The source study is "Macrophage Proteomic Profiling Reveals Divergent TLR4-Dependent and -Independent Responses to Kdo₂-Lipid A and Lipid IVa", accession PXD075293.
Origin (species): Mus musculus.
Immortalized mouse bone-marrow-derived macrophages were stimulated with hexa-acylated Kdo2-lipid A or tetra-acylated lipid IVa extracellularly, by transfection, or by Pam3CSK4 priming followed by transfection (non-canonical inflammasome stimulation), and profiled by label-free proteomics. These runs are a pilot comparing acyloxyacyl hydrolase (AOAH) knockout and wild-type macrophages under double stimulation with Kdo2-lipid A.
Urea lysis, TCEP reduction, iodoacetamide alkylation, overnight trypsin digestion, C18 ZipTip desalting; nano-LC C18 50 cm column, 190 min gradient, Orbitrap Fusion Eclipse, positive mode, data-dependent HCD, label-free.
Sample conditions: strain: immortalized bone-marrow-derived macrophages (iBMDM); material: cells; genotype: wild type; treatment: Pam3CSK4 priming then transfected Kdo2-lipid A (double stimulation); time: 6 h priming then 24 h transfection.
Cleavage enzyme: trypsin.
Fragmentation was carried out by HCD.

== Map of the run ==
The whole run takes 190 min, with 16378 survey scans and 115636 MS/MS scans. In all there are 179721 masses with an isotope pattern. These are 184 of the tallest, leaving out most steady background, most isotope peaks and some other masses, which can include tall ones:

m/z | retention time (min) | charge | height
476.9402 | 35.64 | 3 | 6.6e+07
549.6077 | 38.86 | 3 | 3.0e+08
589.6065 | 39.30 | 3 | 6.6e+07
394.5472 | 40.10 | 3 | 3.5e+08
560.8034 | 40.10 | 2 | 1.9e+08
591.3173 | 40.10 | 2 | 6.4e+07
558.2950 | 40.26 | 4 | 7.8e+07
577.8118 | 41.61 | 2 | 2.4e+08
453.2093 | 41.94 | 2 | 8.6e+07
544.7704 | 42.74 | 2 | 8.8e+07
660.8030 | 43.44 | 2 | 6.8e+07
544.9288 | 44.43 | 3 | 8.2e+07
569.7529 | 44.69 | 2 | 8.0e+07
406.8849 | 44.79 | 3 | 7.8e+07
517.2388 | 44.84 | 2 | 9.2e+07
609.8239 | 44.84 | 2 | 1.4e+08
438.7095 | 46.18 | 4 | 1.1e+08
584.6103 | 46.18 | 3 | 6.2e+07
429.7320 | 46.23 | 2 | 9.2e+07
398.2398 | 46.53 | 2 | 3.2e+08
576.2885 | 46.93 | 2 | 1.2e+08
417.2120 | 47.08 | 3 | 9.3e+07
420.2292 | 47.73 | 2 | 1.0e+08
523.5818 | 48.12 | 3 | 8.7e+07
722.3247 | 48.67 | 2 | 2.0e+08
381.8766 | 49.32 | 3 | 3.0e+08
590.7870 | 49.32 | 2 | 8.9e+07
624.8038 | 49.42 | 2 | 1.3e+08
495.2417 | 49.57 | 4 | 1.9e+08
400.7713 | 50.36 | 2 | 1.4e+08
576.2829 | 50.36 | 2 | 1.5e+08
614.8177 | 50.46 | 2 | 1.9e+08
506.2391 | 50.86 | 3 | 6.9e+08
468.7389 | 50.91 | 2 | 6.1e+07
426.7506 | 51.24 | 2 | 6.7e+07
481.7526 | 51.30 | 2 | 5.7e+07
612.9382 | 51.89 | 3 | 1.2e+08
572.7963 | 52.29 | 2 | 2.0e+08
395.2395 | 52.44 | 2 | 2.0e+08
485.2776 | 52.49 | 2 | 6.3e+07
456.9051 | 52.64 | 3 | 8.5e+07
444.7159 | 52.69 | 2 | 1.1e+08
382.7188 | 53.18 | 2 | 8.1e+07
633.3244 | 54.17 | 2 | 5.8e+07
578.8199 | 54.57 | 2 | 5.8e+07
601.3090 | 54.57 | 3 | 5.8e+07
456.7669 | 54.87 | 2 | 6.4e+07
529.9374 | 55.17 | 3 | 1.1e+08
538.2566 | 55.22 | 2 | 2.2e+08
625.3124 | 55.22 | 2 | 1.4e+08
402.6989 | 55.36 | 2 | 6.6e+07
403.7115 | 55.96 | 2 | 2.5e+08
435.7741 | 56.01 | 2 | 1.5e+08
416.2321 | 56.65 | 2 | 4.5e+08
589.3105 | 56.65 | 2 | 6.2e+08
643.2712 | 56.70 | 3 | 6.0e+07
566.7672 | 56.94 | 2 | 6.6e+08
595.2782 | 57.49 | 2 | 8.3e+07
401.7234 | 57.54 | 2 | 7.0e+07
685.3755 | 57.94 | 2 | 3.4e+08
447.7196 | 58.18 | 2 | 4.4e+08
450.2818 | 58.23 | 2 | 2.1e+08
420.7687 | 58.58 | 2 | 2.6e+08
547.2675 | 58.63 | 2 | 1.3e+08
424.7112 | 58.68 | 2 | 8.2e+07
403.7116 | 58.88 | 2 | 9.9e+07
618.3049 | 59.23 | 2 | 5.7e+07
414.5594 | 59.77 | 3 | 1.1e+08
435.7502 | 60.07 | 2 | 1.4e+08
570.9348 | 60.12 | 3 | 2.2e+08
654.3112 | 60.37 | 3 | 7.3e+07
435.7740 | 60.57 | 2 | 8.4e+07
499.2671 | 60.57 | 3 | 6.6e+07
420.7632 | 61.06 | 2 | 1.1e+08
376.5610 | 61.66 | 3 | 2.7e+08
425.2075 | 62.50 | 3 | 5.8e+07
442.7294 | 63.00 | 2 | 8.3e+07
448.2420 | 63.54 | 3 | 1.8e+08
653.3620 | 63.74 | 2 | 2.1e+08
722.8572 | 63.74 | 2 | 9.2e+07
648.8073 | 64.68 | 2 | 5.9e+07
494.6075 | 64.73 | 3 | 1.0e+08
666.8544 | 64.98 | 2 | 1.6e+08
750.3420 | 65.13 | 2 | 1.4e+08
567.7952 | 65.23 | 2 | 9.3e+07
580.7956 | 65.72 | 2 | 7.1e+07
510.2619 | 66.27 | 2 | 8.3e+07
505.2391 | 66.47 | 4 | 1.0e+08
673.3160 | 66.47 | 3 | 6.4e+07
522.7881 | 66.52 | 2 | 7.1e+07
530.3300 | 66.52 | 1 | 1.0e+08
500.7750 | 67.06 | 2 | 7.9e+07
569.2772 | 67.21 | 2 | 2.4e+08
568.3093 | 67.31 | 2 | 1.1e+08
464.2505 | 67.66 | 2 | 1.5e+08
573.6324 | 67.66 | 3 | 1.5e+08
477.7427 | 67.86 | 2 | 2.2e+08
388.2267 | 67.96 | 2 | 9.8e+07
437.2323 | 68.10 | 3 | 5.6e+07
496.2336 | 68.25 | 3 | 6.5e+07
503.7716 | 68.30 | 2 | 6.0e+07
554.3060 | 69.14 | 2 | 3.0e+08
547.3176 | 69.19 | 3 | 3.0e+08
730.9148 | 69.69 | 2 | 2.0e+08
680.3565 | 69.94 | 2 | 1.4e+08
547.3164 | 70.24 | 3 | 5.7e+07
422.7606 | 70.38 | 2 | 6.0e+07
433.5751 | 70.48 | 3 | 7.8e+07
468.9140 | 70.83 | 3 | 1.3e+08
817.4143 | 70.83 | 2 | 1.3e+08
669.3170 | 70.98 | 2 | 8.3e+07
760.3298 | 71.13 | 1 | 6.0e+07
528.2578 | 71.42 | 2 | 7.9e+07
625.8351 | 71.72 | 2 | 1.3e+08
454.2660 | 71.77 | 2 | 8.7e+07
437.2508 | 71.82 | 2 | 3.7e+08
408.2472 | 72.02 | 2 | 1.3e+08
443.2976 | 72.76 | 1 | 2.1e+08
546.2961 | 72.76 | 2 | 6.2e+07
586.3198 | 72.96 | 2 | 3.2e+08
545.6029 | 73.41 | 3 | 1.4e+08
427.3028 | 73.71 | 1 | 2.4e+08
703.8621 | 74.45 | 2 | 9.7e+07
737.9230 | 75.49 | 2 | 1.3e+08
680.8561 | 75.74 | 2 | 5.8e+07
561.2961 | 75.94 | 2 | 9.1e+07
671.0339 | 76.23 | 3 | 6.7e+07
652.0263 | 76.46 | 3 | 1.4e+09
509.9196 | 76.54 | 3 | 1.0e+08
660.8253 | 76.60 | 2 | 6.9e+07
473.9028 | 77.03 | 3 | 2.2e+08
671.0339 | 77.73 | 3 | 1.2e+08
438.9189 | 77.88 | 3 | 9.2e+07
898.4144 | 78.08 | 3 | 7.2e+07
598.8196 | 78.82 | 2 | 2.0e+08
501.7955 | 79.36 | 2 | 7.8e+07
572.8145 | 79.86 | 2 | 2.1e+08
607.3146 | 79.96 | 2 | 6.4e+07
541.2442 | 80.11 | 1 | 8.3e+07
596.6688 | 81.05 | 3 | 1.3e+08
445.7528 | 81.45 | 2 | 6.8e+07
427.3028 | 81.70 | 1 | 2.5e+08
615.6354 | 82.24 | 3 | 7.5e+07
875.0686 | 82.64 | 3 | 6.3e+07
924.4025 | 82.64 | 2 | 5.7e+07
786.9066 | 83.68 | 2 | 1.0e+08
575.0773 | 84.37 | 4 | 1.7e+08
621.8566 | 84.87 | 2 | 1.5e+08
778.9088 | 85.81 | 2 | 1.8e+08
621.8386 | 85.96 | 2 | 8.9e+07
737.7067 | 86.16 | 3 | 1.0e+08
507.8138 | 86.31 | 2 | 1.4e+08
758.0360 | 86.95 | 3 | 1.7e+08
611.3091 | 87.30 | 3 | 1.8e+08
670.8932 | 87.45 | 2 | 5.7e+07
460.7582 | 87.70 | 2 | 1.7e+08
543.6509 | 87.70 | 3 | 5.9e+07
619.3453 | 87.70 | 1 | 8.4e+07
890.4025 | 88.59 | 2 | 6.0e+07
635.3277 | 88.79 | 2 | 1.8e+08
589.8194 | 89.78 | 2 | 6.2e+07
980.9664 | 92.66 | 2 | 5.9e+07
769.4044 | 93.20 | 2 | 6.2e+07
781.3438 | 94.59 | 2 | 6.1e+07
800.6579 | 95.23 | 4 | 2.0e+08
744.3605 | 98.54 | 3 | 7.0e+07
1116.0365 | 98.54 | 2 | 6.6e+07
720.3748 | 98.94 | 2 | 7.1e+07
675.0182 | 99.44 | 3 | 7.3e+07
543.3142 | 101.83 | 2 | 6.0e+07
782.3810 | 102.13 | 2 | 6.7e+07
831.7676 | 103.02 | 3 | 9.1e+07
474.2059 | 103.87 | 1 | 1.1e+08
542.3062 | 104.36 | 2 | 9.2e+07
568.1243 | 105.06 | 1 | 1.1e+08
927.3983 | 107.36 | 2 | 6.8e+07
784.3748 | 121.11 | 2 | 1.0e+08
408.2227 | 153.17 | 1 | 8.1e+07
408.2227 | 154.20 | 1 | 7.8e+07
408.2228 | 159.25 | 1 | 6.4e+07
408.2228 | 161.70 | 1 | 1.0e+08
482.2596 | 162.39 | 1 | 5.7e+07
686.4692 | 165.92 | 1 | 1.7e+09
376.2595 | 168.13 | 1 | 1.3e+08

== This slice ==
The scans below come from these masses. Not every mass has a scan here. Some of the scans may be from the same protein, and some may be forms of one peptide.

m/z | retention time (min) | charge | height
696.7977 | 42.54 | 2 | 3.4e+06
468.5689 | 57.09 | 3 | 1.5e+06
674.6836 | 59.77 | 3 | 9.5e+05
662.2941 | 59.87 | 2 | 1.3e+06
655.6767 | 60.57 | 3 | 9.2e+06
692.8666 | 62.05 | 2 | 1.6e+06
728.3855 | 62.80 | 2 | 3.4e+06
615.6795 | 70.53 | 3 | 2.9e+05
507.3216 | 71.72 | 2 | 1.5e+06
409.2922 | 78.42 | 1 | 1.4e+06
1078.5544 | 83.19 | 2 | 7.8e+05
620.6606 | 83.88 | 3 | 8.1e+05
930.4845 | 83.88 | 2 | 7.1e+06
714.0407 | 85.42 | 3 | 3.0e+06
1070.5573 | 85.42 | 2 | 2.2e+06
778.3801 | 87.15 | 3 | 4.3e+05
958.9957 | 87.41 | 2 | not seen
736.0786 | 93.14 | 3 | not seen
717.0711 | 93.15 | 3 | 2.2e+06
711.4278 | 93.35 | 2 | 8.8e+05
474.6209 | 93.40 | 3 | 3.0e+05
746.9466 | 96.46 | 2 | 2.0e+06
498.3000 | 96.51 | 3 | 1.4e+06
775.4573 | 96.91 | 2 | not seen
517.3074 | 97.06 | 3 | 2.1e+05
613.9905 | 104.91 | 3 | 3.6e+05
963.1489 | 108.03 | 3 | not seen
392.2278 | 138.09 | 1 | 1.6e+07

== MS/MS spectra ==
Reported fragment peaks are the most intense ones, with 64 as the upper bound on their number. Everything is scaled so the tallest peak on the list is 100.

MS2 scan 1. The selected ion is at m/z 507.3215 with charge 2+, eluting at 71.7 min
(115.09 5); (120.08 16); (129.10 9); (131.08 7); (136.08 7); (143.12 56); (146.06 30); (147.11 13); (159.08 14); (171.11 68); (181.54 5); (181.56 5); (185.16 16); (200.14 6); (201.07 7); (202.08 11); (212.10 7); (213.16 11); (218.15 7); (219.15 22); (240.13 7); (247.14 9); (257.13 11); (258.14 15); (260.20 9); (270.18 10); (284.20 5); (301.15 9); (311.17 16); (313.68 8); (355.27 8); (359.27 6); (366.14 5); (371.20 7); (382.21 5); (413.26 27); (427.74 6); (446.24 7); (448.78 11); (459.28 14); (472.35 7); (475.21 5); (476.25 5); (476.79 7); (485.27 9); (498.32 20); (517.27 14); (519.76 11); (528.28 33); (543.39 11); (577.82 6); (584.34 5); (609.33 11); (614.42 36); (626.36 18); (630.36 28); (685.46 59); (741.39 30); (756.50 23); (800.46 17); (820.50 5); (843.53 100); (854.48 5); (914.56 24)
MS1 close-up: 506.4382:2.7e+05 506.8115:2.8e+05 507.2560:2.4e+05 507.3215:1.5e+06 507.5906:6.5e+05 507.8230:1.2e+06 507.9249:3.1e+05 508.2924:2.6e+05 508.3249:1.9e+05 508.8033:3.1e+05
ID: VASAAAALVLK
Confidence in the match: very strong
Not ruled out: n/a
Assigned peaks:
147.11  y1+ +K
260.20  y2+ +L
359.27  y3+ +V
472.35  y4+ +L
543.39  y5+ +A
614.42  y6+ +A
685.46  y7+ +A
756.50  y8+ +A
843.53  y9+ +S
914.56  y10+ +A
171.11  b2+ +VA
258.14  b3+ +S
129.10  y1-H2O+
413.26  y9-H2O++
448.78  y10-H2O++
240.13  b3-H2O+
311.17  b4-H2O+
382.21  b5-H2O+
143.12  a2+
498.32  parent-H2O++
131.08  int. AS-CO
159.08  int. AS
185.16  int. LV-CO
213.16  int. LV
284.20  int. ALV
301.15  int. ASAA

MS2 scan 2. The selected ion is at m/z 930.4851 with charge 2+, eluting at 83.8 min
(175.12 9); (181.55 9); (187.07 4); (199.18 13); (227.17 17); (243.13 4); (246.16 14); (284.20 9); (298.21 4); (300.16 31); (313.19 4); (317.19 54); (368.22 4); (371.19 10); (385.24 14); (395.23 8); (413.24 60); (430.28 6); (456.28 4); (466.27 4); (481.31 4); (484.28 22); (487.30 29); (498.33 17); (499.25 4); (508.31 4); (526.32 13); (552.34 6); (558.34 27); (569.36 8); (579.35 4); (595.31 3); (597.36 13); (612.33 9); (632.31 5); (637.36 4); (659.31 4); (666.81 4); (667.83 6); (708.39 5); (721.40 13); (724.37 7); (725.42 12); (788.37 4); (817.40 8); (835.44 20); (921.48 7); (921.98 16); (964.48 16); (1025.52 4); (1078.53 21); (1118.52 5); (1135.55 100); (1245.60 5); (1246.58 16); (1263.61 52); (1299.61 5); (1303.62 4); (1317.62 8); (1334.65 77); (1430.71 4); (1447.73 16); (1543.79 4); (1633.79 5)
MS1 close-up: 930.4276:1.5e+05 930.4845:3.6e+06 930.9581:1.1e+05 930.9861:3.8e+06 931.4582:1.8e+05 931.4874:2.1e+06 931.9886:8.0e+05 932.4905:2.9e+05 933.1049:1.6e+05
ID: LLGEIAQGNENYAGIAAR
Confidence in the match: very strong
Not ruled out: n/a
Assigned peaks:
175.12  y1+ +R
246.16  y2+ +A
317.19  y3+ +A
430.28  y4+ +I
487.30  y5+ +G
558.34  y6+ +A
721.40  y7+ +Y
835.44  y8+ +N
964.48  y9+ +E
1078.53  y10+ +N
1135.55  y11+ +G
1263.61  y12+ +Q
632.31  y12++
1334.65  y13+ +A
667.83  y13++
1447.73  y14+ +I
724.37  y14++
1633.79  y16+ +GE
817.40  y16++
227.17  b2+ +LL
284.20  b3+ +G
413.24  b4+ +E
526.32  b5+ +I
597.36  b6+ +A
725.42  b7+ +Q
1025.52  b10+ +GNE
1543.79  b15+
1118.52  y11-NH3+
1245.60  y12-H2O+
1246.58  y12-NH3+
1317.62  y13-NH3+
659.31  y13-NH3++
395.23  b4-H2O+
508.31  b5-H2O+
579.35  b6-H2O+
708.39  b7-NH3+
199.18  a2+
385.24  a4+
498.33  a5+
569.36  a6+
921.48  parent-H2O++
921.98  parent-NH3++
187.07  int. GE
243.13  int. EI
300.16  int. LGE
313.19  int. IAQ
371.19  int. GEIA

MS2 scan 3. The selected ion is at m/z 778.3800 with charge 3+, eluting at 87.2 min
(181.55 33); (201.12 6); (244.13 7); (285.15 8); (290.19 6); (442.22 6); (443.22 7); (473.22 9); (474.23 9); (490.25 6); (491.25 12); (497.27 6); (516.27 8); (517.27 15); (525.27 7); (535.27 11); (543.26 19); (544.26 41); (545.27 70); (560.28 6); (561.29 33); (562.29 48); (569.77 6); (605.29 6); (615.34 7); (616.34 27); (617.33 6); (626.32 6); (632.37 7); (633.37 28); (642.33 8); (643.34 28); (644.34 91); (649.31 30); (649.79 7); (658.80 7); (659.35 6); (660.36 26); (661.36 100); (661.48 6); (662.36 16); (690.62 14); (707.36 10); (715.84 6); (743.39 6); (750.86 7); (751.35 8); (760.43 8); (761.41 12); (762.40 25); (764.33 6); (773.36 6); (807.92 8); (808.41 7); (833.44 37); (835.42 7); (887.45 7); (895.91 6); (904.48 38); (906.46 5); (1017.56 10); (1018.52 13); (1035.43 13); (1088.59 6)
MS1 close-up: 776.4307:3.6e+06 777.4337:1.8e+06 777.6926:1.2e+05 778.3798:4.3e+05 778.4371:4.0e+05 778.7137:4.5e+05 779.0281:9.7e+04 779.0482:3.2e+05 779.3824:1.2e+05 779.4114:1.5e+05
ID: DKAP[Oxidation]GQLEC[Carbamidomethyl]ETAIAALNSC[Carbamidomethyl]LR
Confidence in the match: very weak
Not ruled out: n/a
Assigned peaks:
535.27  y4+
649.31  y5+ +N
762.40  y6+ +L
833.44  y7+ +A
904.48  y8+ +A
1017.56  y9+ +I
1088.59  y10+ +A
244.13  b2+ +DK
658.80  b12++
750.86  b14++ +IA
887.45  y8-NH3+
649.79  b12-H2O++

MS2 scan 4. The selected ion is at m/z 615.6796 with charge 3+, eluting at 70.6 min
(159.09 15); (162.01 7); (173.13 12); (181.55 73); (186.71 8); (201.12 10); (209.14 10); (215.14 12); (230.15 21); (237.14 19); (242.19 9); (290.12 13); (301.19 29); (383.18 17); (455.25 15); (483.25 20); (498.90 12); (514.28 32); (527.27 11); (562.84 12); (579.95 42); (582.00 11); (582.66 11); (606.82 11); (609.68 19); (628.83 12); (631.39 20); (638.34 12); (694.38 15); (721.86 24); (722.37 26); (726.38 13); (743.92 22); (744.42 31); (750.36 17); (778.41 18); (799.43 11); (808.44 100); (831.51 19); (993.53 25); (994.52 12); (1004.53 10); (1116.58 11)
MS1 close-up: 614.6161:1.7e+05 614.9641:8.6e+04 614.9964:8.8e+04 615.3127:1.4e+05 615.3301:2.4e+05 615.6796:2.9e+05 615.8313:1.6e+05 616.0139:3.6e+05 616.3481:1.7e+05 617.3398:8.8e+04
ID: TKEVIQEWSLTNIKR
Confidence in the match: strong
Not ruled out: n/a
Assigned peaks:
631.39  y5+
831.51  y7+ +SL
694.38  y11++
743.92  y12++ +V
808.44  y13++ +E
582.00  y14+++ +K
230.15  b2+ +TK
628.83  y10-H2O++
799.43  y13-H2O++
609.68  parent-H2O+++
159.09  W immonium

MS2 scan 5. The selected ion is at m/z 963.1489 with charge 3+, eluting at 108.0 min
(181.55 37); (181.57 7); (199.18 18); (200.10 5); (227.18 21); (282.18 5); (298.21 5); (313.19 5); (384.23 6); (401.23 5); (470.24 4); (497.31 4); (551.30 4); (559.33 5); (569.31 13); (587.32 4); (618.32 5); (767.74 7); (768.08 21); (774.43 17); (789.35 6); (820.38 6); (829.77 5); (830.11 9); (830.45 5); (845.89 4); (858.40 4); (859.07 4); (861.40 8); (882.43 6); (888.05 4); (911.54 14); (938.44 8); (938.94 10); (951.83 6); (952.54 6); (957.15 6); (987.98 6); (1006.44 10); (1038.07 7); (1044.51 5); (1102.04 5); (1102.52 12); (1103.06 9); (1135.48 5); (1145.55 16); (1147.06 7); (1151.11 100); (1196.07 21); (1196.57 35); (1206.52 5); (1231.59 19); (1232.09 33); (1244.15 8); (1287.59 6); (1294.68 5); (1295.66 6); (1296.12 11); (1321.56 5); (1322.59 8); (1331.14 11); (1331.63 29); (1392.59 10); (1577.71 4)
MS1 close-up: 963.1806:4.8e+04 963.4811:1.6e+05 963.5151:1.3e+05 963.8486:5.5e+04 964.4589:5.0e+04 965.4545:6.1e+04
ID: ILAQATSDLVNAIK[Carbamidomethyl]ADAEGESDLENSR
Confidence in the match: strong
Not ruled out: n/a
Assigned peaks:
618.32  y5+
820.38  y7+ +SD
1006.44  y9+ +GE
1135.48  y10+ +E
1206.52  y11+ +A
1321.56  y12+ +D
1392.59  y13+ +A
1577.71  y14+ +K[Carbamidomethyl]
789.35  y14++
845.89  y15++ +I
938.44  y17++ +NA
987.98  y18++ +V
1044.51  y19++ +L
1102.04  y20++ +D
1145.55  y21++ +S
1196.07  y22++ +T
1231.59  y23++ +A
1331.14  y25++ +AQ
227.18  b2+ +IL
298.21  b3+ +A
497.31  b5+ +QA
199.18  a2+
957.15  parent-H2O+++
313.19  int. LAQ
384.23  int. LAQA
938.94  y17++ 13C
1196.57  y22++ 13C
1232.09  y23++ 13C
1331.63  y25++ 13C

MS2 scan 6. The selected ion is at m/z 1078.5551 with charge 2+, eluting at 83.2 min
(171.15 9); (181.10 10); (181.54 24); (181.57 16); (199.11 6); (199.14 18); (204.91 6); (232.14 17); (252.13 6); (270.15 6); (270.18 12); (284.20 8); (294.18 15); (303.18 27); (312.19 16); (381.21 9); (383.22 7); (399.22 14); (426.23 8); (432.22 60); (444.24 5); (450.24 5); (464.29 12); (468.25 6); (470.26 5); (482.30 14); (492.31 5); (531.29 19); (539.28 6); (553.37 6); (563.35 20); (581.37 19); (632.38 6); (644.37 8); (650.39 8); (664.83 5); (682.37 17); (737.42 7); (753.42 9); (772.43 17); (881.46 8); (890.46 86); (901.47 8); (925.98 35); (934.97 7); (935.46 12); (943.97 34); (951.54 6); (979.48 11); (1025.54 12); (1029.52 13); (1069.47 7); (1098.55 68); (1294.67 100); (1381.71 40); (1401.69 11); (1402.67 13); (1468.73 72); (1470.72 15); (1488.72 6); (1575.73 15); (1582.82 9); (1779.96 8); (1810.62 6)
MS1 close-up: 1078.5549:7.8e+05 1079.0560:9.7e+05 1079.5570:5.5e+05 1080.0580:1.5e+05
ID: VVAPTISSP[Oxidation]VC[Carbamidomethyl]QEQLVEAGR
Confidence in the match: moderate
Not ruled out: n/a
Assigned peaks:
232.14  y2+ +GR
303.18  y3+ +A
432.22  y4+ +E
531.29  y5+ +V
644.37  y6+ +L
772.43  y7+ +Q
901.47  y8+ +E
1488.72  y13+
1575.73  y14+ +S
943.97  y17++ +PTI
979.48  y18++ +A
199.14  b2+ +VV
270.18  b3+ +A
581.37  b6+ +PTI
934.97  y17-H2O++
935.46  y17-NH3++
563.35  b6-H2O+
650.39  b7-H2O+
737.42  b8-H2O+
171.15  a2+
553.37  a6+
252.13  int. APT-H2O
270.15  int. APT
294.18  int. PTI-H2O
312.19  int. PTI
399.22  int. PTIS
470.26  int. EQLV

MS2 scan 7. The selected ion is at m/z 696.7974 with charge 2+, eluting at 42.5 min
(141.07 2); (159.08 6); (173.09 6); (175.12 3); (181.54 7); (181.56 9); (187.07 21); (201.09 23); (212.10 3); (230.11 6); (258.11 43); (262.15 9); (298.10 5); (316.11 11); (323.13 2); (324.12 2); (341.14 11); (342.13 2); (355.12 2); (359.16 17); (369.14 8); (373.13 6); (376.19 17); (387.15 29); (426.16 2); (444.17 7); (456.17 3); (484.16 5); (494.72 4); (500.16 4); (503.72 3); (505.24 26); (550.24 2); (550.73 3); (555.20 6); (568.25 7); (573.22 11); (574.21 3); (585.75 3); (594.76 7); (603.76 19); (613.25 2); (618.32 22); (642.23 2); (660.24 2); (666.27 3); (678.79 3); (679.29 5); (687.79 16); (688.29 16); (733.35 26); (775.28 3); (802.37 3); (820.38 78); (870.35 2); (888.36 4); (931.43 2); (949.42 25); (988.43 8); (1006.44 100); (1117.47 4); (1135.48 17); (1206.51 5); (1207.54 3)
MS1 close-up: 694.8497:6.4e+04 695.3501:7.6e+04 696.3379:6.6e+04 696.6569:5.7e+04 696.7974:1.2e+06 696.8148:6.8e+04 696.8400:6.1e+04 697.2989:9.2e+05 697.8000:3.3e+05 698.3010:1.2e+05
Compared with scan 5, this peptide measures about 1494.84 Da lighter. The peaks in common include that scan's y5+, y7+, y9+, y10+ and y11+.
ID: ADAEGESDLENSR
Confidence in the match: very strong
Not ruled out: n/a
Assigned peaks:
175.12  y1+ +R
262.15  y2+ +S
376.19  y3+ +N
505.24  y4+ +E
618.32  y5+ +L
733.35  y6+ +D
820.38  y7+ +S
949.42  y8+ +E
1006.44  y9+ +G
503.72  y9++
1135.48  y10+ +E
568.25  y10++
1206.51  y11+ +A
603.76  y11++
187.07  b2+ +AD
258.11  b3+ +A
387.15  b4+ +E
444.17  b5+ +G
573.22  b6+ +E
660.24  b7+ +S
775.28  b8+ +D
888.36  b9+ +L
802.37  y7-H2O+
988.43  y9-H2O+
494.72  y9-H2O++
1117.47  y10-H2O+
594.76  y11-H2O++
369.14  b4-H2O+
426.16  b5-H2O+
555.20  b6-H2O+
642.23  b7-H2O+
870.35  b9-H2O+
159.08  a2+
230.11  a3+
359.16  a4+
687.79  parent-H2O++
173.09  int. AE-CO
201.09  int. AE
298.10  int. DAE-H2O
316.11  int. DAE
373.13  int. DAEG
688.29  parent-H2O++ 13C

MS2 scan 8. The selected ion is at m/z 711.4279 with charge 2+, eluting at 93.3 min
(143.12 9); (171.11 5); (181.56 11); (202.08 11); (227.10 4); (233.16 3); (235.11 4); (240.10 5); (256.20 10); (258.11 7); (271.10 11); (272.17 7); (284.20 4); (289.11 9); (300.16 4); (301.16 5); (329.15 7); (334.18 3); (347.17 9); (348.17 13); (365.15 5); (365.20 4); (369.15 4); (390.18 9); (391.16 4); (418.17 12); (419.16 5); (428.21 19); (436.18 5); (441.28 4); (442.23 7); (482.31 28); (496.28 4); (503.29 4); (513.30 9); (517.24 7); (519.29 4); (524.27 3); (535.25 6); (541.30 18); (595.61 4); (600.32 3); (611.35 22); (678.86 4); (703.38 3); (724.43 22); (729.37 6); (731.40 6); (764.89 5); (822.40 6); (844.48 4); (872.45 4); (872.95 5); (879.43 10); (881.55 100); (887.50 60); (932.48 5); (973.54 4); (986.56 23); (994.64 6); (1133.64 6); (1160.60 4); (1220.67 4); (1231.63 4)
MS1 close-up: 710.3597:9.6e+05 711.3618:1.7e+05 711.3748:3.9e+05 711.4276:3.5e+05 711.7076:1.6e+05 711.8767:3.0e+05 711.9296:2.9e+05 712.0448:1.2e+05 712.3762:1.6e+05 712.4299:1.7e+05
ID: VAEQIPLLVQGVR
Confidence in the match: weak
Not ruled out: n/a
Assigned peaks:
881.55  y8+
441.28  y8++
994.64  y9+ +I
171.11  b2+ +VA
300.16  b3+ +E
428.21  b4+ +Q
541.30  b5+ +I
524.27  b5-NH3+
143.12  a2+
513.30  a5+
329.15  int. AEQ
442.23  int. AEQI

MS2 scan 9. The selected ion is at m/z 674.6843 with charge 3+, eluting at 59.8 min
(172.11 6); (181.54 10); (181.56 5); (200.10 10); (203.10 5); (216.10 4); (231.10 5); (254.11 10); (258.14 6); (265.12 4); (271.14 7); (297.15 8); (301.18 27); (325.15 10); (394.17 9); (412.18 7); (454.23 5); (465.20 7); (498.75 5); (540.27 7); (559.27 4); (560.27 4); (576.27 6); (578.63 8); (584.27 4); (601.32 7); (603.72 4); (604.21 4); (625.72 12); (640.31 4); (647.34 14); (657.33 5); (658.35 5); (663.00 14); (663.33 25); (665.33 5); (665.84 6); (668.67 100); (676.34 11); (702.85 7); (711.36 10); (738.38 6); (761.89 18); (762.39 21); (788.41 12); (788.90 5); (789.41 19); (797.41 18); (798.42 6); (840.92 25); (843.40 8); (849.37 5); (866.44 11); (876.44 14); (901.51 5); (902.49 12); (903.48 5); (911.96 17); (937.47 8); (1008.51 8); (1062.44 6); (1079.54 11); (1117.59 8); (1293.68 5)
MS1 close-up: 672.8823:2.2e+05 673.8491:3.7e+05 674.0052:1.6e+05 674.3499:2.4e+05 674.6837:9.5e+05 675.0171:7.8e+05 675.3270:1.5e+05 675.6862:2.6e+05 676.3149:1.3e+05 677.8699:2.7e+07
ID: no confident match

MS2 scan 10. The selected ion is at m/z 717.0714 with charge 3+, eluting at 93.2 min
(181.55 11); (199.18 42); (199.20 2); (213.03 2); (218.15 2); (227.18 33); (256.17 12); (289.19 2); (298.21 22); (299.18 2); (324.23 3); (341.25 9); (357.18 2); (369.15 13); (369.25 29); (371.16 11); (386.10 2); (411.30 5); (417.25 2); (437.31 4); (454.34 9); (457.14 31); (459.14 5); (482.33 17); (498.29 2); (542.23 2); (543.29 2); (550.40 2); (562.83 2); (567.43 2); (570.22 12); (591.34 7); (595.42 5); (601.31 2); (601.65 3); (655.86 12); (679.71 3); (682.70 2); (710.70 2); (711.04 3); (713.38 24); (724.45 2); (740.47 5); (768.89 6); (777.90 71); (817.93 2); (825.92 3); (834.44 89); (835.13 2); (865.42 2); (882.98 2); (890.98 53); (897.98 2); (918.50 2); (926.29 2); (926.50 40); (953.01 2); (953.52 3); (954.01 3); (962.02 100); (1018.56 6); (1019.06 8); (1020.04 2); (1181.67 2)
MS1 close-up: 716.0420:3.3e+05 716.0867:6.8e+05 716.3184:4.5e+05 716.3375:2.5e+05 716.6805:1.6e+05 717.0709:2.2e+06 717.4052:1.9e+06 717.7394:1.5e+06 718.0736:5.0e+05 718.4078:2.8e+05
ID: LLAALLEDEGGNGRPLLQAAK
Confidence in the match: very strong
Not ruled out: n/a
Assigned peaks:
218.15  y2+ +AK
289.19  y3+ +A
417.25  y4+ +Q
740.47  y7+ +PLL
562.83  y11++
1181.67  y12+ +G
591.34  y12++
655.86  y13++ +E
713.38  y14++ +D
777.90  y15++ +E
834.44  y16++ +L
890.98  y17++ +L
926.50  y18++ +A
962.02  y19++ +A
1018.56  y20++ +L
227.18  b2+ +LL
298.21  b3+ +A
369.25  b4+ +A
482.33  b5+ +L
595.42  b6+ +L
768.89  y15-H2O++
825.92  y16-NH3++
953.01  y19-H2O++
199.18  a2+
341.25  a4+
454.34  a5+
256.17  int. LAA
324.23  int. PLL
1019.06  y20++ 13C

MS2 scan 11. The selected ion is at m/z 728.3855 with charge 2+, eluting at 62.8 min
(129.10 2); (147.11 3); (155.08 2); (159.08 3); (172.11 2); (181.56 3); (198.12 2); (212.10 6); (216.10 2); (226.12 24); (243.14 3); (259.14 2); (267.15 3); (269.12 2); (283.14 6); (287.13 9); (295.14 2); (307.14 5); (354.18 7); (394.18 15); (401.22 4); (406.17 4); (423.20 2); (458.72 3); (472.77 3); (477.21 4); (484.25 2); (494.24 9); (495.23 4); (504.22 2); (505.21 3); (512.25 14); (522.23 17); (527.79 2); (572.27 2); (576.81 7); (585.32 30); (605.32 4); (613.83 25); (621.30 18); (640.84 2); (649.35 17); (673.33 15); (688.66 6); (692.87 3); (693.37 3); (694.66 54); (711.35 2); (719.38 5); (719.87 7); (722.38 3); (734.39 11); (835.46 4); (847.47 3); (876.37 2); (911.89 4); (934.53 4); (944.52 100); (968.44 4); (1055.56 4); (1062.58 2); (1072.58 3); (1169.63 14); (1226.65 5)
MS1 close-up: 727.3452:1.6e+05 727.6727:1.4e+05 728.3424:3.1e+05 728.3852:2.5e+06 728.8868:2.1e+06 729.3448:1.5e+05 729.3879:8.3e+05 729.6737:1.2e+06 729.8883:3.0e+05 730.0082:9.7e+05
ID: ASAGPQPLLVQSC[Carbamidomethyl]K
Confidence in the match: very strong
Not ruled out: n/a
Assigned peaks:
147.11  y1+ +K
307.14  y2+ +C[Carbamidomethyl]
394.18  y3+ +S
522.23  y4+ +Q
621.30  y5+ +V
734.39  y6+ +L
847.47  y7+ +L
944.52  y8+ +P
472.77  y8++
1072.58  y9+ +Q
1169.63  y10+ +P
585.32  y10++
1226.65  y11+ +G
613.83  y11++
649.35  y12++ +A
692.87  y13++ +S
159.08  b2+ +AS
287.13  b4+ +AG
512.25  b6+ +PQ
722.38  b8+ +PL
835.46  b9+ +L
934.53  b10+ +V
1062.58  b11+ +Q
129.10  y1-H2O+
504.22  y4-H2O+
505.21  y4-NH3+
1055.56  y9-NH3+
527.79  y9-H2O++
576.81  y10-NH3++
605.32  y11-NH3++
212.10  b3-H2O+
269.12  b4-H2O+
494.24  b6-H2O+
259.14  a4+
484.25  a6+
719.38  parent-H2O++
719.87  parent-NH3++
155.08  int. GP
198.12  int. PQ-CO
216.10  int. QS
226.12  int. PQ
283.14  int. GPQ
354.18  int. AGPQ
693.37  y13++ 13C

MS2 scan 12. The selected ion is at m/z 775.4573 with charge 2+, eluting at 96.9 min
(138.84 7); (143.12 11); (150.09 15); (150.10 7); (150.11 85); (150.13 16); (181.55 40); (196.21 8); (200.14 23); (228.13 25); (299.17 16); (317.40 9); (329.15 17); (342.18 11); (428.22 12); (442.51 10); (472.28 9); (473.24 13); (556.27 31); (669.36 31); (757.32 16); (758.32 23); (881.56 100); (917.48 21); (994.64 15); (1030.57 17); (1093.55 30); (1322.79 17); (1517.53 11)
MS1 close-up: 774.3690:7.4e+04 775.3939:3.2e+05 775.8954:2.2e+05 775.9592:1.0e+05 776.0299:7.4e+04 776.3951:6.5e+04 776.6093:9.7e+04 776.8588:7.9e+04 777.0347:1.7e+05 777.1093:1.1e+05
ID: [Carbamidomethyl]-AVAEQIPLLVQGVR
Confidence in the match: very weak
Not ruled out: n/a
Assigned peaks:
881.56  y8+
994.64  y9+ +I
1322.79  y12+ +AEQ
228.13  b2+ +[Carbamidomethyl]-AV
299.17  b3+ +A
428.22  b4+ +E
556.27  b5+ +Q
669.36  b6+ +I
200.14  a2+
329.15  int. AEQ

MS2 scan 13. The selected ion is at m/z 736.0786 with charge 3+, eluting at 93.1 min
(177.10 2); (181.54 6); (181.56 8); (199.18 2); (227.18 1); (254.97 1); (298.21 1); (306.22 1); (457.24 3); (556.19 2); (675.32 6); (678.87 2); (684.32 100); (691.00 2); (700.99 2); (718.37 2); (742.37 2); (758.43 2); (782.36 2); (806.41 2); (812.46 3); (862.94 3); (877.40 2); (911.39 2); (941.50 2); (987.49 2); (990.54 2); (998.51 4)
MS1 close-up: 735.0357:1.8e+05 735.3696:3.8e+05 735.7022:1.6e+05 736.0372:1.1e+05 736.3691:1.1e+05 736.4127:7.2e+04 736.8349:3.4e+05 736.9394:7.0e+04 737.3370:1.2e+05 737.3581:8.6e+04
ID: LLAALLE[Carbamidomethyl]DEGGNGRPLLQAAK
Confidence in the match: very weak
Not ruled out: LLAALLEDE[Carbamidomethyl]GGNGRPLLQAAK (very weak); LLAALLED[Carbamidomethyl]EGGNGRPLLQAAK (very weak); LLAALLEDEGGNGRPLLQAAK[Carbamidomethyl] (very weak)
The fragments leave the site open.
Assigned peaks for the leading candidate:
806.41  y15++
990.54  y19++
227.18  b2+ +LL
298.21  b3+ +A
199.18  a2+

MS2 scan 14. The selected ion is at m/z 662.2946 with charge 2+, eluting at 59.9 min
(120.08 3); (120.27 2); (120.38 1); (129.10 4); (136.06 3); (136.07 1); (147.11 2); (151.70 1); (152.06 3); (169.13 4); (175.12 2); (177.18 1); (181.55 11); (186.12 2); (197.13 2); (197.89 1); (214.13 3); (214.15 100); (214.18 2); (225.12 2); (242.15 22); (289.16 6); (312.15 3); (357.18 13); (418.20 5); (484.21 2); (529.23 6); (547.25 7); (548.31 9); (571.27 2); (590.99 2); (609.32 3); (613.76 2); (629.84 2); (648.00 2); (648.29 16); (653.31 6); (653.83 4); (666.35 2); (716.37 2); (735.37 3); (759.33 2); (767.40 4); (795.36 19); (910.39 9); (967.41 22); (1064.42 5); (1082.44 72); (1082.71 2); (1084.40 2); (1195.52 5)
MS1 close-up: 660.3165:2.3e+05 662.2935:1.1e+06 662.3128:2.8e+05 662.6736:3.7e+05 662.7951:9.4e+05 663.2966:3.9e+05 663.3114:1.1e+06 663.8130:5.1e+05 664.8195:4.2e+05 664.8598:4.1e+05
ID: [Carbamidomethyl]-ALDGDFTEENR
Confidence in the match: moderate
Not ruled out: n/a
Assigned peaks:
175.12  y1+ +R
289.16  y2+ +N
418.20  y3+ +E
547.25  y4+ +E
648.29  y5+ +T
795.36  y6+ +F
910.39  y7+ +D
967.41  y8+ +G
484.21  y8++
1082.44  y9+ +D
1195.52  y10+ +L
242.15  b2+ +[Carbamidomethyl]-AL
357.18  b3+ +D
529.23  b5+ +GD
1064.42  y9-H2O+
759.33  b7-H2O+
214.15  a2+
120.08  F immonium

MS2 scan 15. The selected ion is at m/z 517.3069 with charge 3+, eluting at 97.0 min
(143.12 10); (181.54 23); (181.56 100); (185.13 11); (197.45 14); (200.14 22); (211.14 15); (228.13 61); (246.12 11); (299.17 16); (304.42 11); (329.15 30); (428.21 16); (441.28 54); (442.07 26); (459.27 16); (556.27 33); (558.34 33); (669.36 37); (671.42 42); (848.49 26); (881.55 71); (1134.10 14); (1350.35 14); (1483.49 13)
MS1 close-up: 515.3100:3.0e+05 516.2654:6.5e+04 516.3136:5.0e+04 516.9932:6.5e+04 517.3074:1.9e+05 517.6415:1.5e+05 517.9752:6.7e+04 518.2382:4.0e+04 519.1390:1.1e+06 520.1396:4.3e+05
ID: [Carbamidomethyl]-AVAEQIPLLVQGVR
Confidence in the match: moderate
Not ruled out: n/a
Assigned peaks:
459.27  y4+
558.34  y5+ +V
671.42  y6+ +L
881.55  y8+ +PL
441.28  y8++
228.13  b2+ +[Carbamidomethyl]-AV
299.17  b3+ +A
428.21  b4+ +E
556.27  b5+ +Q
669.36  b6+ +I
200.14  a2+
211.14  int. IP
329.15  int. AEQ

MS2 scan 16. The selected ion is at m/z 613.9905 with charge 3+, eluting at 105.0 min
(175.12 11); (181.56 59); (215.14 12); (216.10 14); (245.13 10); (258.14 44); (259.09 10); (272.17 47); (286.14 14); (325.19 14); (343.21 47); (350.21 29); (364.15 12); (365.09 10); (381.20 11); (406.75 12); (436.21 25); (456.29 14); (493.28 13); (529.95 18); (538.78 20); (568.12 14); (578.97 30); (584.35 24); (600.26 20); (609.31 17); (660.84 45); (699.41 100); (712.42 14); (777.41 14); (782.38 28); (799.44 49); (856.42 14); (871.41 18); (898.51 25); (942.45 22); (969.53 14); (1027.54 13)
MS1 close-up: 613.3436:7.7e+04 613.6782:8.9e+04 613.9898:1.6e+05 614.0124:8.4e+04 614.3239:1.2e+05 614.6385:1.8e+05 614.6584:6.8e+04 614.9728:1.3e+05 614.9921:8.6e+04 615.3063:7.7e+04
ID: D[Carbamidomethyl]LDQASLAAVSQQLAPR
Confidence in the match: weak
Not ruled out: [Carbamidomethyl]-DLDQASLAAVSQQLAPR (very weak); DLD[Carbamidomethyl]QASLAAVSQQLAPR (very weak)
The fragments leave the site open.
Assigned peaks for the leading candidate:
175.12  y1+ +R
272.17  y2+ +P
343.21  y3+ +A
456.29  y4+ +L
584.35  y5+ +Q
799.44  y7+ +SQ
898.51  y8+ +V
286.14  b2+ +D[Carbamidomethyl]L
600.26  b5+ +DQA
871.41  b8+ +SLA
942.45  b9+ +A
258.14  a2+
216.10  int. SQ

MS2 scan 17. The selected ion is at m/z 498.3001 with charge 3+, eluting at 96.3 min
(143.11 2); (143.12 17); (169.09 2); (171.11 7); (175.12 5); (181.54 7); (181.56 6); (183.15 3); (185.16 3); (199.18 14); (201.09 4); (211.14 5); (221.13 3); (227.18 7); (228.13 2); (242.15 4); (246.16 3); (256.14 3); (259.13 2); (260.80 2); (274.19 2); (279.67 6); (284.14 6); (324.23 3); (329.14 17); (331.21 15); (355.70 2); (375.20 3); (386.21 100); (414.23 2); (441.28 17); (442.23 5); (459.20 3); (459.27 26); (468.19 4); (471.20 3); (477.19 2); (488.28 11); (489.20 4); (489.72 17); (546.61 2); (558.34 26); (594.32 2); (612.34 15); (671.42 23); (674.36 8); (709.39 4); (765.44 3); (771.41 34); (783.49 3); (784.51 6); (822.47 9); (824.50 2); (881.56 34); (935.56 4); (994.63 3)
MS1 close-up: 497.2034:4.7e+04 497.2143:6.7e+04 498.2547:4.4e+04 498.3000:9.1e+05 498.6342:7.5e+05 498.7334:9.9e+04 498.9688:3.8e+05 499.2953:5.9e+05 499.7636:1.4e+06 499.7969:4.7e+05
ID: AVAEQIPLLVQGVR
Confidence in the match: very strong
Not ruled out: n/a
Assigned peaks:
175.12  y1+ +R
274.19  y2+ +V
331.21  y3+ +G
459.27  y4+ +Q
558.34  y5+ +V
279.67  y5++
671.42  y6+ +L
784.51  y7+ +L
881.56  y8+ +P
441.28  y8++
171.11  b2+ +AV
242.15  b3+ +A
612.34  b6+ +EQI
709.39  b7+ +P
822.47  b8+ +L
935.56  b9+ +L
594.32  b6-H2O+
143.12  a2+
183.15  int. IP-CO
199.18  int. LL-CO
201.09  int. AE
211.14  int. IP
227.18  int. LL
228.13  int. VQ
324.23  int. IPL
329.14  int. AEQ

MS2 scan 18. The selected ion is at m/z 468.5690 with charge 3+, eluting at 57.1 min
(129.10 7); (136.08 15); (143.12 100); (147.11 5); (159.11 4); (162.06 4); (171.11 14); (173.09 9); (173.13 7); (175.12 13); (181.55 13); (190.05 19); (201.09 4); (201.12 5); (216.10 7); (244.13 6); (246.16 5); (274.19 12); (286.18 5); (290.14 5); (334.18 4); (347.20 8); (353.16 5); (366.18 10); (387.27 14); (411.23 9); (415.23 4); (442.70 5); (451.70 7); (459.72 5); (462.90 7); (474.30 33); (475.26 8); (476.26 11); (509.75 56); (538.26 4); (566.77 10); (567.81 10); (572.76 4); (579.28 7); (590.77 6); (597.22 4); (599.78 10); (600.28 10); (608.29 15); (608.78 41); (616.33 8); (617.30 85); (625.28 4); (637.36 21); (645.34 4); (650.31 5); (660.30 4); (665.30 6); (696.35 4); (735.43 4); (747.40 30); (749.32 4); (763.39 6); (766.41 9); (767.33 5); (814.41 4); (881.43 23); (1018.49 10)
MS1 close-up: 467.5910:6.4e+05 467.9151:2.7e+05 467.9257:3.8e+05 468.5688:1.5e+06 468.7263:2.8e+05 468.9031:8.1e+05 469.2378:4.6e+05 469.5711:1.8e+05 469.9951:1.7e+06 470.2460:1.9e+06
ID: GITNHDEYSLVR
Confidence in the match: very strong
Not ruled out: n/a
Assigned peaks:
175.12  y1+ +R
274.19  y2+ +V
387.27  y3+ +L
474.30  y4+ +S
637.36  y5+ +Y
766.41  y6+ +E
881.43  y7+ +D
1018.49  y8+ +H
509.75  y8++
566.77  y9++ +N
617.30  y10++ +T
171.11  b2+ +GI
767.33  b7+
608.29  y10-H2O++
608.78  y10-NH3++
749.32  b7-H2O+
143.12  a2+
173.13  int. SL-CO
201.12  int. SL
216.10  int. TN
353.16  int. TNH
136.08  Y immonium

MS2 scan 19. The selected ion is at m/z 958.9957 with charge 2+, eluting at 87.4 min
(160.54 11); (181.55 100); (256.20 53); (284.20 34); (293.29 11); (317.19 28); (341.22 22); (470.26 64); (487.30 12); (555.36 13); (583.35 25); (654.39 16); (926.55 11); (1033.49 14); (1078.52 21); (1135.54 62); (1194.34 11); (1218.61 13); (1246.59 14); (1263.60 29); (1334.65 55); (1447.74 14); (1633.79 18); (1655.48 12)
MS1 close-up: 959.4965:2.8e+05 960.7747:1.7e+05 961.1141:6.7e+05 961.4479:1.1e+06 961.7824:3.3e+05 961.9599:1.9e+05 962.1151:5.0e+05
Against scan 2, the neutral mass is about 57.02 Da heavier. The peaks in common include scan 2's y3+, y5+, y10+, y11+, y12+, y13+, y14+ and y16+. Moved by the same mass: scan 2's b2+ to 284.20, b3+ to 341.22, b4+ to 470.26, b5+ to 583.35, b6+ to 654.39.
ID: [Carbamidomethyl]-LLGEIAQGNENYAGIAAR
Confidence in the match: moderate
Not ruled out: n/a
Assigned peaks:
317.19  y3+ +AAR
487.30  y5+ +GI
1078.52  y10+
1135.54  y11+ +G
1263.60  y12+ +Q
1334.65  y13+ +A
1447.74  y14+ +I
1633.79  y16+ +GE
284.20  b2+ +[Carbamidomethyl]-LL
341.22  b3+ +G
470.26  b4+ +E
583.35  b5+ +I
654.39  b6+ +A
1246.59  y12-NH3+
256.20  a2+

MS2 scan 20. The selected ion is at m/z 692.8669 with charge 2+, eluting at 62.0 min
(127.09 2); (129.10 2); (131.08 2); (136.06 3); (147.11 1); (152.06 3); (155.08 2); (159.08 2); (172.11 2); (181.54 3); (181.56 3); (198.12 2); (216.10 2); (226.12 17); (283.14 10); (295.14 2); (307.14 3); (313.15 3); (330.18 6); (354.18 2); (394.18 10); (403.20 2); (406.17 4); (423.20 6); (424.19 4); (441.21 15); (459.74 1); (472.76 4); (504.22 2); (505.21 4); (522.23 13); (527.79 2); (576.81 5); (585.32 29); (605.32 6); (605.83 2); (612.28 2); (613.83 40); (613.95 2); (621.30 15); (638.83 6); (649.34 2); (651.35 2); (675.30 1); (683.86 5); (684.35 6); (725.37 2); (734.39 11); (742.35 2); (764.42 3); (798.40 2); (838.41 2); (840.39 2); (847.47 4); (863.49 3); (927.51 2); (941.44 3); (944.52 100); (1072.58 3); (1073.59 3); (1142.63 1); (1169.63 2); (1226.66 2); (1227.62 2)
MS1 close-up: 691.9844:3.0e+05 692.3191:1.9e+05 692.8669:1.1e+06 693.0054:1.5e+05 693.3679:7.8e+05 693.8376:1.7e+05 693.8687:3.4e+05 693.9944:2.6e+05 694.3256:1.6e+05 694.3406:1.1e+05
Against scan 11, the neutral mass is about 71.04 Da lighter. Recurring here: scan 11's y7+, y8+, y8++, y9+, y10+, y10++, y11+ and y11++. Moved by the same mass: that scan's b4+ to 216.10 (b3+ here), b6+ to 441.21 (b5+ here), b8+ to 651.35 (b7+ here), b10+ to 863.49 (b9+ here).
ID: SAGPQPLLVQSC[Carbamidomethyl]K
Confidence in the match: very strong
Not ruled out: n/a
Assigned peaks:
147.11  y1+ +K
307.14  y2+ +C[Carbamidomethyl]
394.18  y3+ +S
522.23  y4+ +Q
621.30  y5+ +V
734.39  y6+ +L
847.47  y7+ +L
944.52  y8+ +P
472.76  y8++
1072.58  y9+ +Q
1169.63  y10+ +P
585.32  y10++
1226.66  y11+ +G
613.83  y11++
159.08  b2+ +SA
216.10  b3+ +G
313.15  b4+ +P
441.21  b5+ +Q
651.35  b7+ +PL
863.49  b9+ +LV
129.10  y1-H2O+
504.22  y4-H2O+
505.21  y4-NH3+
527.79  y9-H2O++
576.81  y10-NH3++
605.32  y11-NH3++
295.14  b4-H2O+
423.20  b5-H2O+
424.19  b5-NH3+
131.08  a2+
683.86  parent-H2O++
684.35  parent-NH3++
127.09  int. GP-CO
155.08  int. GP
198.12  int. PQ-CO
226.12  int. PQ
283.14  int. GPQ
354.18  int. AGPQ
1073.59  y9+ 13C

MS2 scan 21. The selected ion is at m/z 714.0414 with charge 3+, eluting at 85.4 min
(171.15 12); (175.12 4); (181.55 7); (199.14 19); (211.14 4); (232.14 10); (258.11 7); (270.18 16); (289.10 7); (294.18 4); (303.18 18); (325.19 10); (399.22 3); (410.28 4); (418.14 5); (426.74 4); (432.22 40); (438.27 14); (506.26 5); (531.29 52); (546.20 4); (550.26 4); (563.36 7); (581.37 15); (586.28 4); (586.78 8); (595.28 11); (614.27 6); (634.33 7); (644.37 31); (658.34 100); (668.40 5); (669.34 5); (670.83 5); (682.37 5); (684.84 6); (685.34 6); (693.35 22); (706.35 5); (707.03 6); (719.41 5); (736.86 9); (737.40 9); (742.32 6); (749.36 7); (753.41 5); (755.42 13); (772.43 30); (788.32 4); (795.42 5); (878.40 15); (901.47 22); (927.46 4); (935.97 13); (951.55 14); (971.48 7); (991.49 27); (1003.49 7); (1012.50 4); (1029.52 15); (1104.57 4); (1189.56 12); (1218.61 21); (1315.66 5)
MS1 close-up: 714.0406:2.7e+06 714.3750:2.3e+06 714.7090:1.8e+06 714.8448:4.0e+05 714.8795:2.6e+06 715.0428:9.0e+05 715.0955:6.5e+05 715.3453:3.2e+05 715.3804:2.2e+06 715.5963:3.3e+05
ID: VVAPTISSPVC[Carbamidomethyl]QEQLVEAGR
Confidence in the match: very strong
Not ruled out: n/a
Assigned peaks:
175.12  y1+ +R
232.14  y2+ +G
303.18  y3+ +A
432.22  y4+ +E
531.29  y5+ +V
644.37  y6+ +L
772.43  y7+ +Q
901.47  y8+ +E
1029.52  y9+ +Q
1189.56  y10+ +C[Carbamidomethyl]
595.28  y10++
693.35  y12++ +PV
736.86  y13++ +S
935.97  y17++
971.48  y18++ +A
199.14  b2+ +VV
270.18  b3+ +A
581.37  b6+ +PTI
668.40  b7+ +S
755.42  b8+ +S
951.55  b10+ +PV
1012.50  y9-NH3+
506.26  y9-H2O++
586.28  y10-H2O++
586.78  y10-NH3++
684.84  y12-NH3++
927.46  y17-NH3++
563.36  b6-H2O+
171.15  a2+
258.11  int. QE
289.10  int. C[Carbamidomethyl]Q
399.22  int. PTIS
418.14  int. C[Carbamidomethyl]QE
546.20  int. C[Carbamidomethyl]QEQ
742.32  int. PVC[Carbamidomethyl]QEQ
685.34  y12-NH3++ 13C
Likely also present: IPGGIIEDSC[Carbamidomethyl]VLR, charge 2, m/z 714.88; its peaks: b2+ 211.14, b4+ 325.19, b5+ 438.27, y5+ 634.33, y6+ 749.36, b8+ 795.42, y7+ 878.40, y8+ 991.49, y9+ 1104.57, y11+ 1218.61, y12+ 1315.66

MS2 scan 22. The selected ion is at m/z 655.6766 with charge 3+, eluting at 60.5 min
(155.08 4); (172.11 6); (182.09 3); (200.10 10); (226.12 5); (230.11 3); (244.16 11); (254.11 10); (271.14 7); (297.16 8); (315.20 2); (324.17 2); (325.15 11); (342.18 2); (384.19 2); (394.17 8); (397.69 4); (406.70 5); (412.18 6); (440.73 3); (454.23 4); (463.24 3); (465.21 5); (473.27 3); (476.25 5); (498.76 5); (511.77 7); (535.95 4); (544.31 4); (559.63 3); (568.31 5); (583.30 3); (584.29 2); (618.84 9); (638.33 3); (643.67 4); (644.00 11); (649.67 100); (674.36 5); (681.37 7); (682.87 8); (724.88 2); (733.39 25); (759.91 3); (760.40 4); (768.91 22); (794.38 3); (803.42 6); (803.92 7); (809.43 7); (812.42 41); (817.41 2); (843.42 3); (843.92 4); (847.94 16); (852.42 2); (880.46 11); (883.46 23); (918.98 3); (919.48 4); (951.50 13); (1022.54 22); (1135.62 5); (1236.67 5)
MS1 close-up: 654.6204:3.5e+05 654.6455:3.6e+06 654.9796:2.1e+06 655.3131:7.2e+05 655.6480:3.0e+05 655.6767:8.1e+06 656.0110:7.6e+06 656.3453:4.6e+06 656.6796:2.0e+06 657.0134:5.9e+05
ID: QAAASATQTIAAAQHAASAPK
Confidence in the match: very strong
Not ruled out: n/a
Assigned peaks:
244.16  y2+ +PK
315.20  y3+ +A
473.27  y5+ +AS
544.31  y6+ +A
681.37  y7+ +H
809.43  y8+ +Q
880.46  y9+ +A
440.73  y9++
951.50  y10+ +A
476.25  y10++
1022.54  y11+ +A
511.77  y11++
1135.62  y12+ +I
568.31  y12++
1236.67  y13+ +T
618.84  y13++
682.87  y14++ +Q
733.39  y15++ +T
768.91  y16++ +A
812.42  y17++ +S
847.94  y18++ +A
883.46  y19++ +A
918.98  y20++ +A
200.10  b2+ +QA
271.14  b3+ +A
342.18  b4+ +A
674.36  y14-NH3++
724.88  y15-NH3++
759.91  y16-H2O++
760.40  y16-NH3++
803.42  y17-H2O++
182.09  b2-H2O+
254.11  b3-NH3+
324.17  b4-H2O+
325.15  b4-NH3+
412.18  b5-NH3+
817.41  b18-NH3++
852.42  b19-H2O++
172.11  a2+
649.67  parent-H2O+++
230.11  int. TQ
803.92  y17-H2O++ 13C
919.48  y20++ 13C

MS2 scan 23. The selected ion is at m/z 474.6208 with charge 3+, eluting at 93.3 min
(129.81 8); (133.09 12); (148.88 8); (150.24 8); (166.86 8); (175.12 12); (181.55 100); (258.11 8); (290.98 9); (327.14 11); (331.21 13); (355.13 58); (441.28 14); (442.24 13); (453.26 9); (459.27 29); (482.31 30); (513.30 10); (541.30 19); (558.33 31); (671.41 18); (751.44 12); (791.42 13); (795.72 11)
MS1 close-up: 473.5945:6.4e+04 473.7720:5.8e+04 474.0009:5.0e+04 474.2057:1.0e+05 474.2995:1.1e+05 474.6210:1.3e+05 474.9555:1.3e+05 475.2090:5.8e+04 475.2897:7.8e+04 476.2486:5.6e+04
Compared with scan 17, this peptide measures about 71.04 Da lighter. Recurring here: that scan's y1+, y3+, y4+, y5+, y6+ and y8++. Shifted by that mass: that scan's b6+ to 541.30 (b5+ here), b8+ to 751.44 (b7+ here).
ID: VAEQIPLLVQGVR
Confidence in the match: very strong
Not ruled out: n/a
Assigned peaks:
175.12  y1+ +R
331.21  y3+ +GV
459.27  y4+ +Q
558.33  y5+ +V
671.41  y6+ +L
441.28  y8++ +PL
541.30  b5+
751.44  b7+ +PL
442.24  y4-NH3+

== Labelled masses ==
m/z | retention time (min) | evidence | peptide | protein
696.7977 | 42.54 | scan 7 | ADAEGESDLENSR | Tln1
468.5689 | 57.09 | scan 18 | GITNHDEYSLVR | Tln1
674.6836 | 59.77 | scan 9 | unknown | -
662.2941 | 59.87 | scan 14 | [Carbamidomethyl]-ALDGDFTEENR (uncertain) | Tln1, if the peptide is right
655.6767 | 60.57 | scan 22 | QAAASATQTIAAAQHAASAPK | Tln1
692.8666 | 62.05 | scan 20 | SAGPQPLLVQSC[Carbamidomethyl]K | Tln1
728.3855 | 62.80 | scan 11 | ASAGPQPLLVQSC[Carbamidomethyl]K | Tln1
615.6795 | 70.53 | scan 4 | TKEVIQEWSLTNIKR | Tln1
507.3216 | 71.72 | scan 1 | VASAAAALVLK | Tln1
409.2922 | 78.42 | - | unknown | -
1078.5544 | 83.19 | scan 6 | VVAPTISSP[Oxidation]VC[Carbamidomethyl]QEQLVEAGR (uncertain) | Tln1, if the peptide is right
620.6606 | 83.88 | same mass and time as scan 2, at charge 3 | LLGEIAQGNENYAGIAAR | Tln1
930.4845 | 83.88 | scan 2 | LLGEIAQGNENYAGIAAR | Tln1
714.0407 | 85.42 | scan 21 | VVAPTISSPVC[Carbamidomethyl]QEQLVEAGR | Tln1
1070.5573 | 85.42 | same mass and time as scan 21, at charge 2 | VVAPTISSPVC[Carbamidomethyl]QEQLVEAGR | Tln1
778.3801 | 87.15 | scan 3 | DKAP[Oxidation]GQLEC[Carbamidomethyl]ETAIAALNSC[Carbamidomethyl]LR (only a guess) | Tln1, if the peptide is right
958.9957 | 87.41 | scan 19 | [Carbamidomethyl]-LLGEIAQGNENYAGIAAR (uncertain) | Tln1, if the peptide is right
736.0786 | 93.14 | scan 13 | LLAALLE[Carbamidomethyl]DEGGNGRPLLQAAK (only a guess) | Tln1, if the peptide is right
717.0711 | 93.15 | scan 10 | LLAALLEDEGGNGRPLLQAAK | Tln1
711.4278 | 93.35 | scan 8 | VAEQIPLLVQGVR (only a guess) | Tln1, if the peptide is right
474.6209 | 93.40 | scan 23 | VAEQIPLLVQGVR | Tln1
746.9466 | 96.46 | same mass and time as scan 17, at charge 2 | AVAEQIPLLVQGVR | Tln1
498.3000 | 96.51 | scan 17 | AVAEQIPLLVQGVR | Tln1
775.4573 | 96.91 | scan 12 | [Carbamidomethyl]-AVAEQIPLLVQGVR (only a guess) | Tln1, if the peptide is right
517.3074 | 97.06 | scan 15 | [Carbamidomethyl]-AVAEQIPLLVQGVR (uncertain) | Tln1, if the peptide is right
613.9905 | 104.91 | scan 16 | D[Carbamidomethyl]LDQASLAAVSQQLAPR (only a guess) | Tln1, if the peptide is right
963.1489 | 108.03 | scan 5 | ILAQATSDLVNAIK[Carbamidomethyl]ADAEGESDLENSR | Tln1
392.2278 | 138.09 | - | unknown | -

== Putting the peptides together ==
- Scans 1, 2, 4, 5, 7, 10, 11, 17, 18, 20, 21, 22 and 23: 13 peptides of Talin-1 (Tln1, P26039). These scans cover residues 120-131, 344-358, 593-613, 675-685, 722-741, 828-854, 923-971 and 1105-1122 of its 2541 residues. Scans 3, 6, 8, 12, 13, 14, 15, 16 and 19 may belong here too.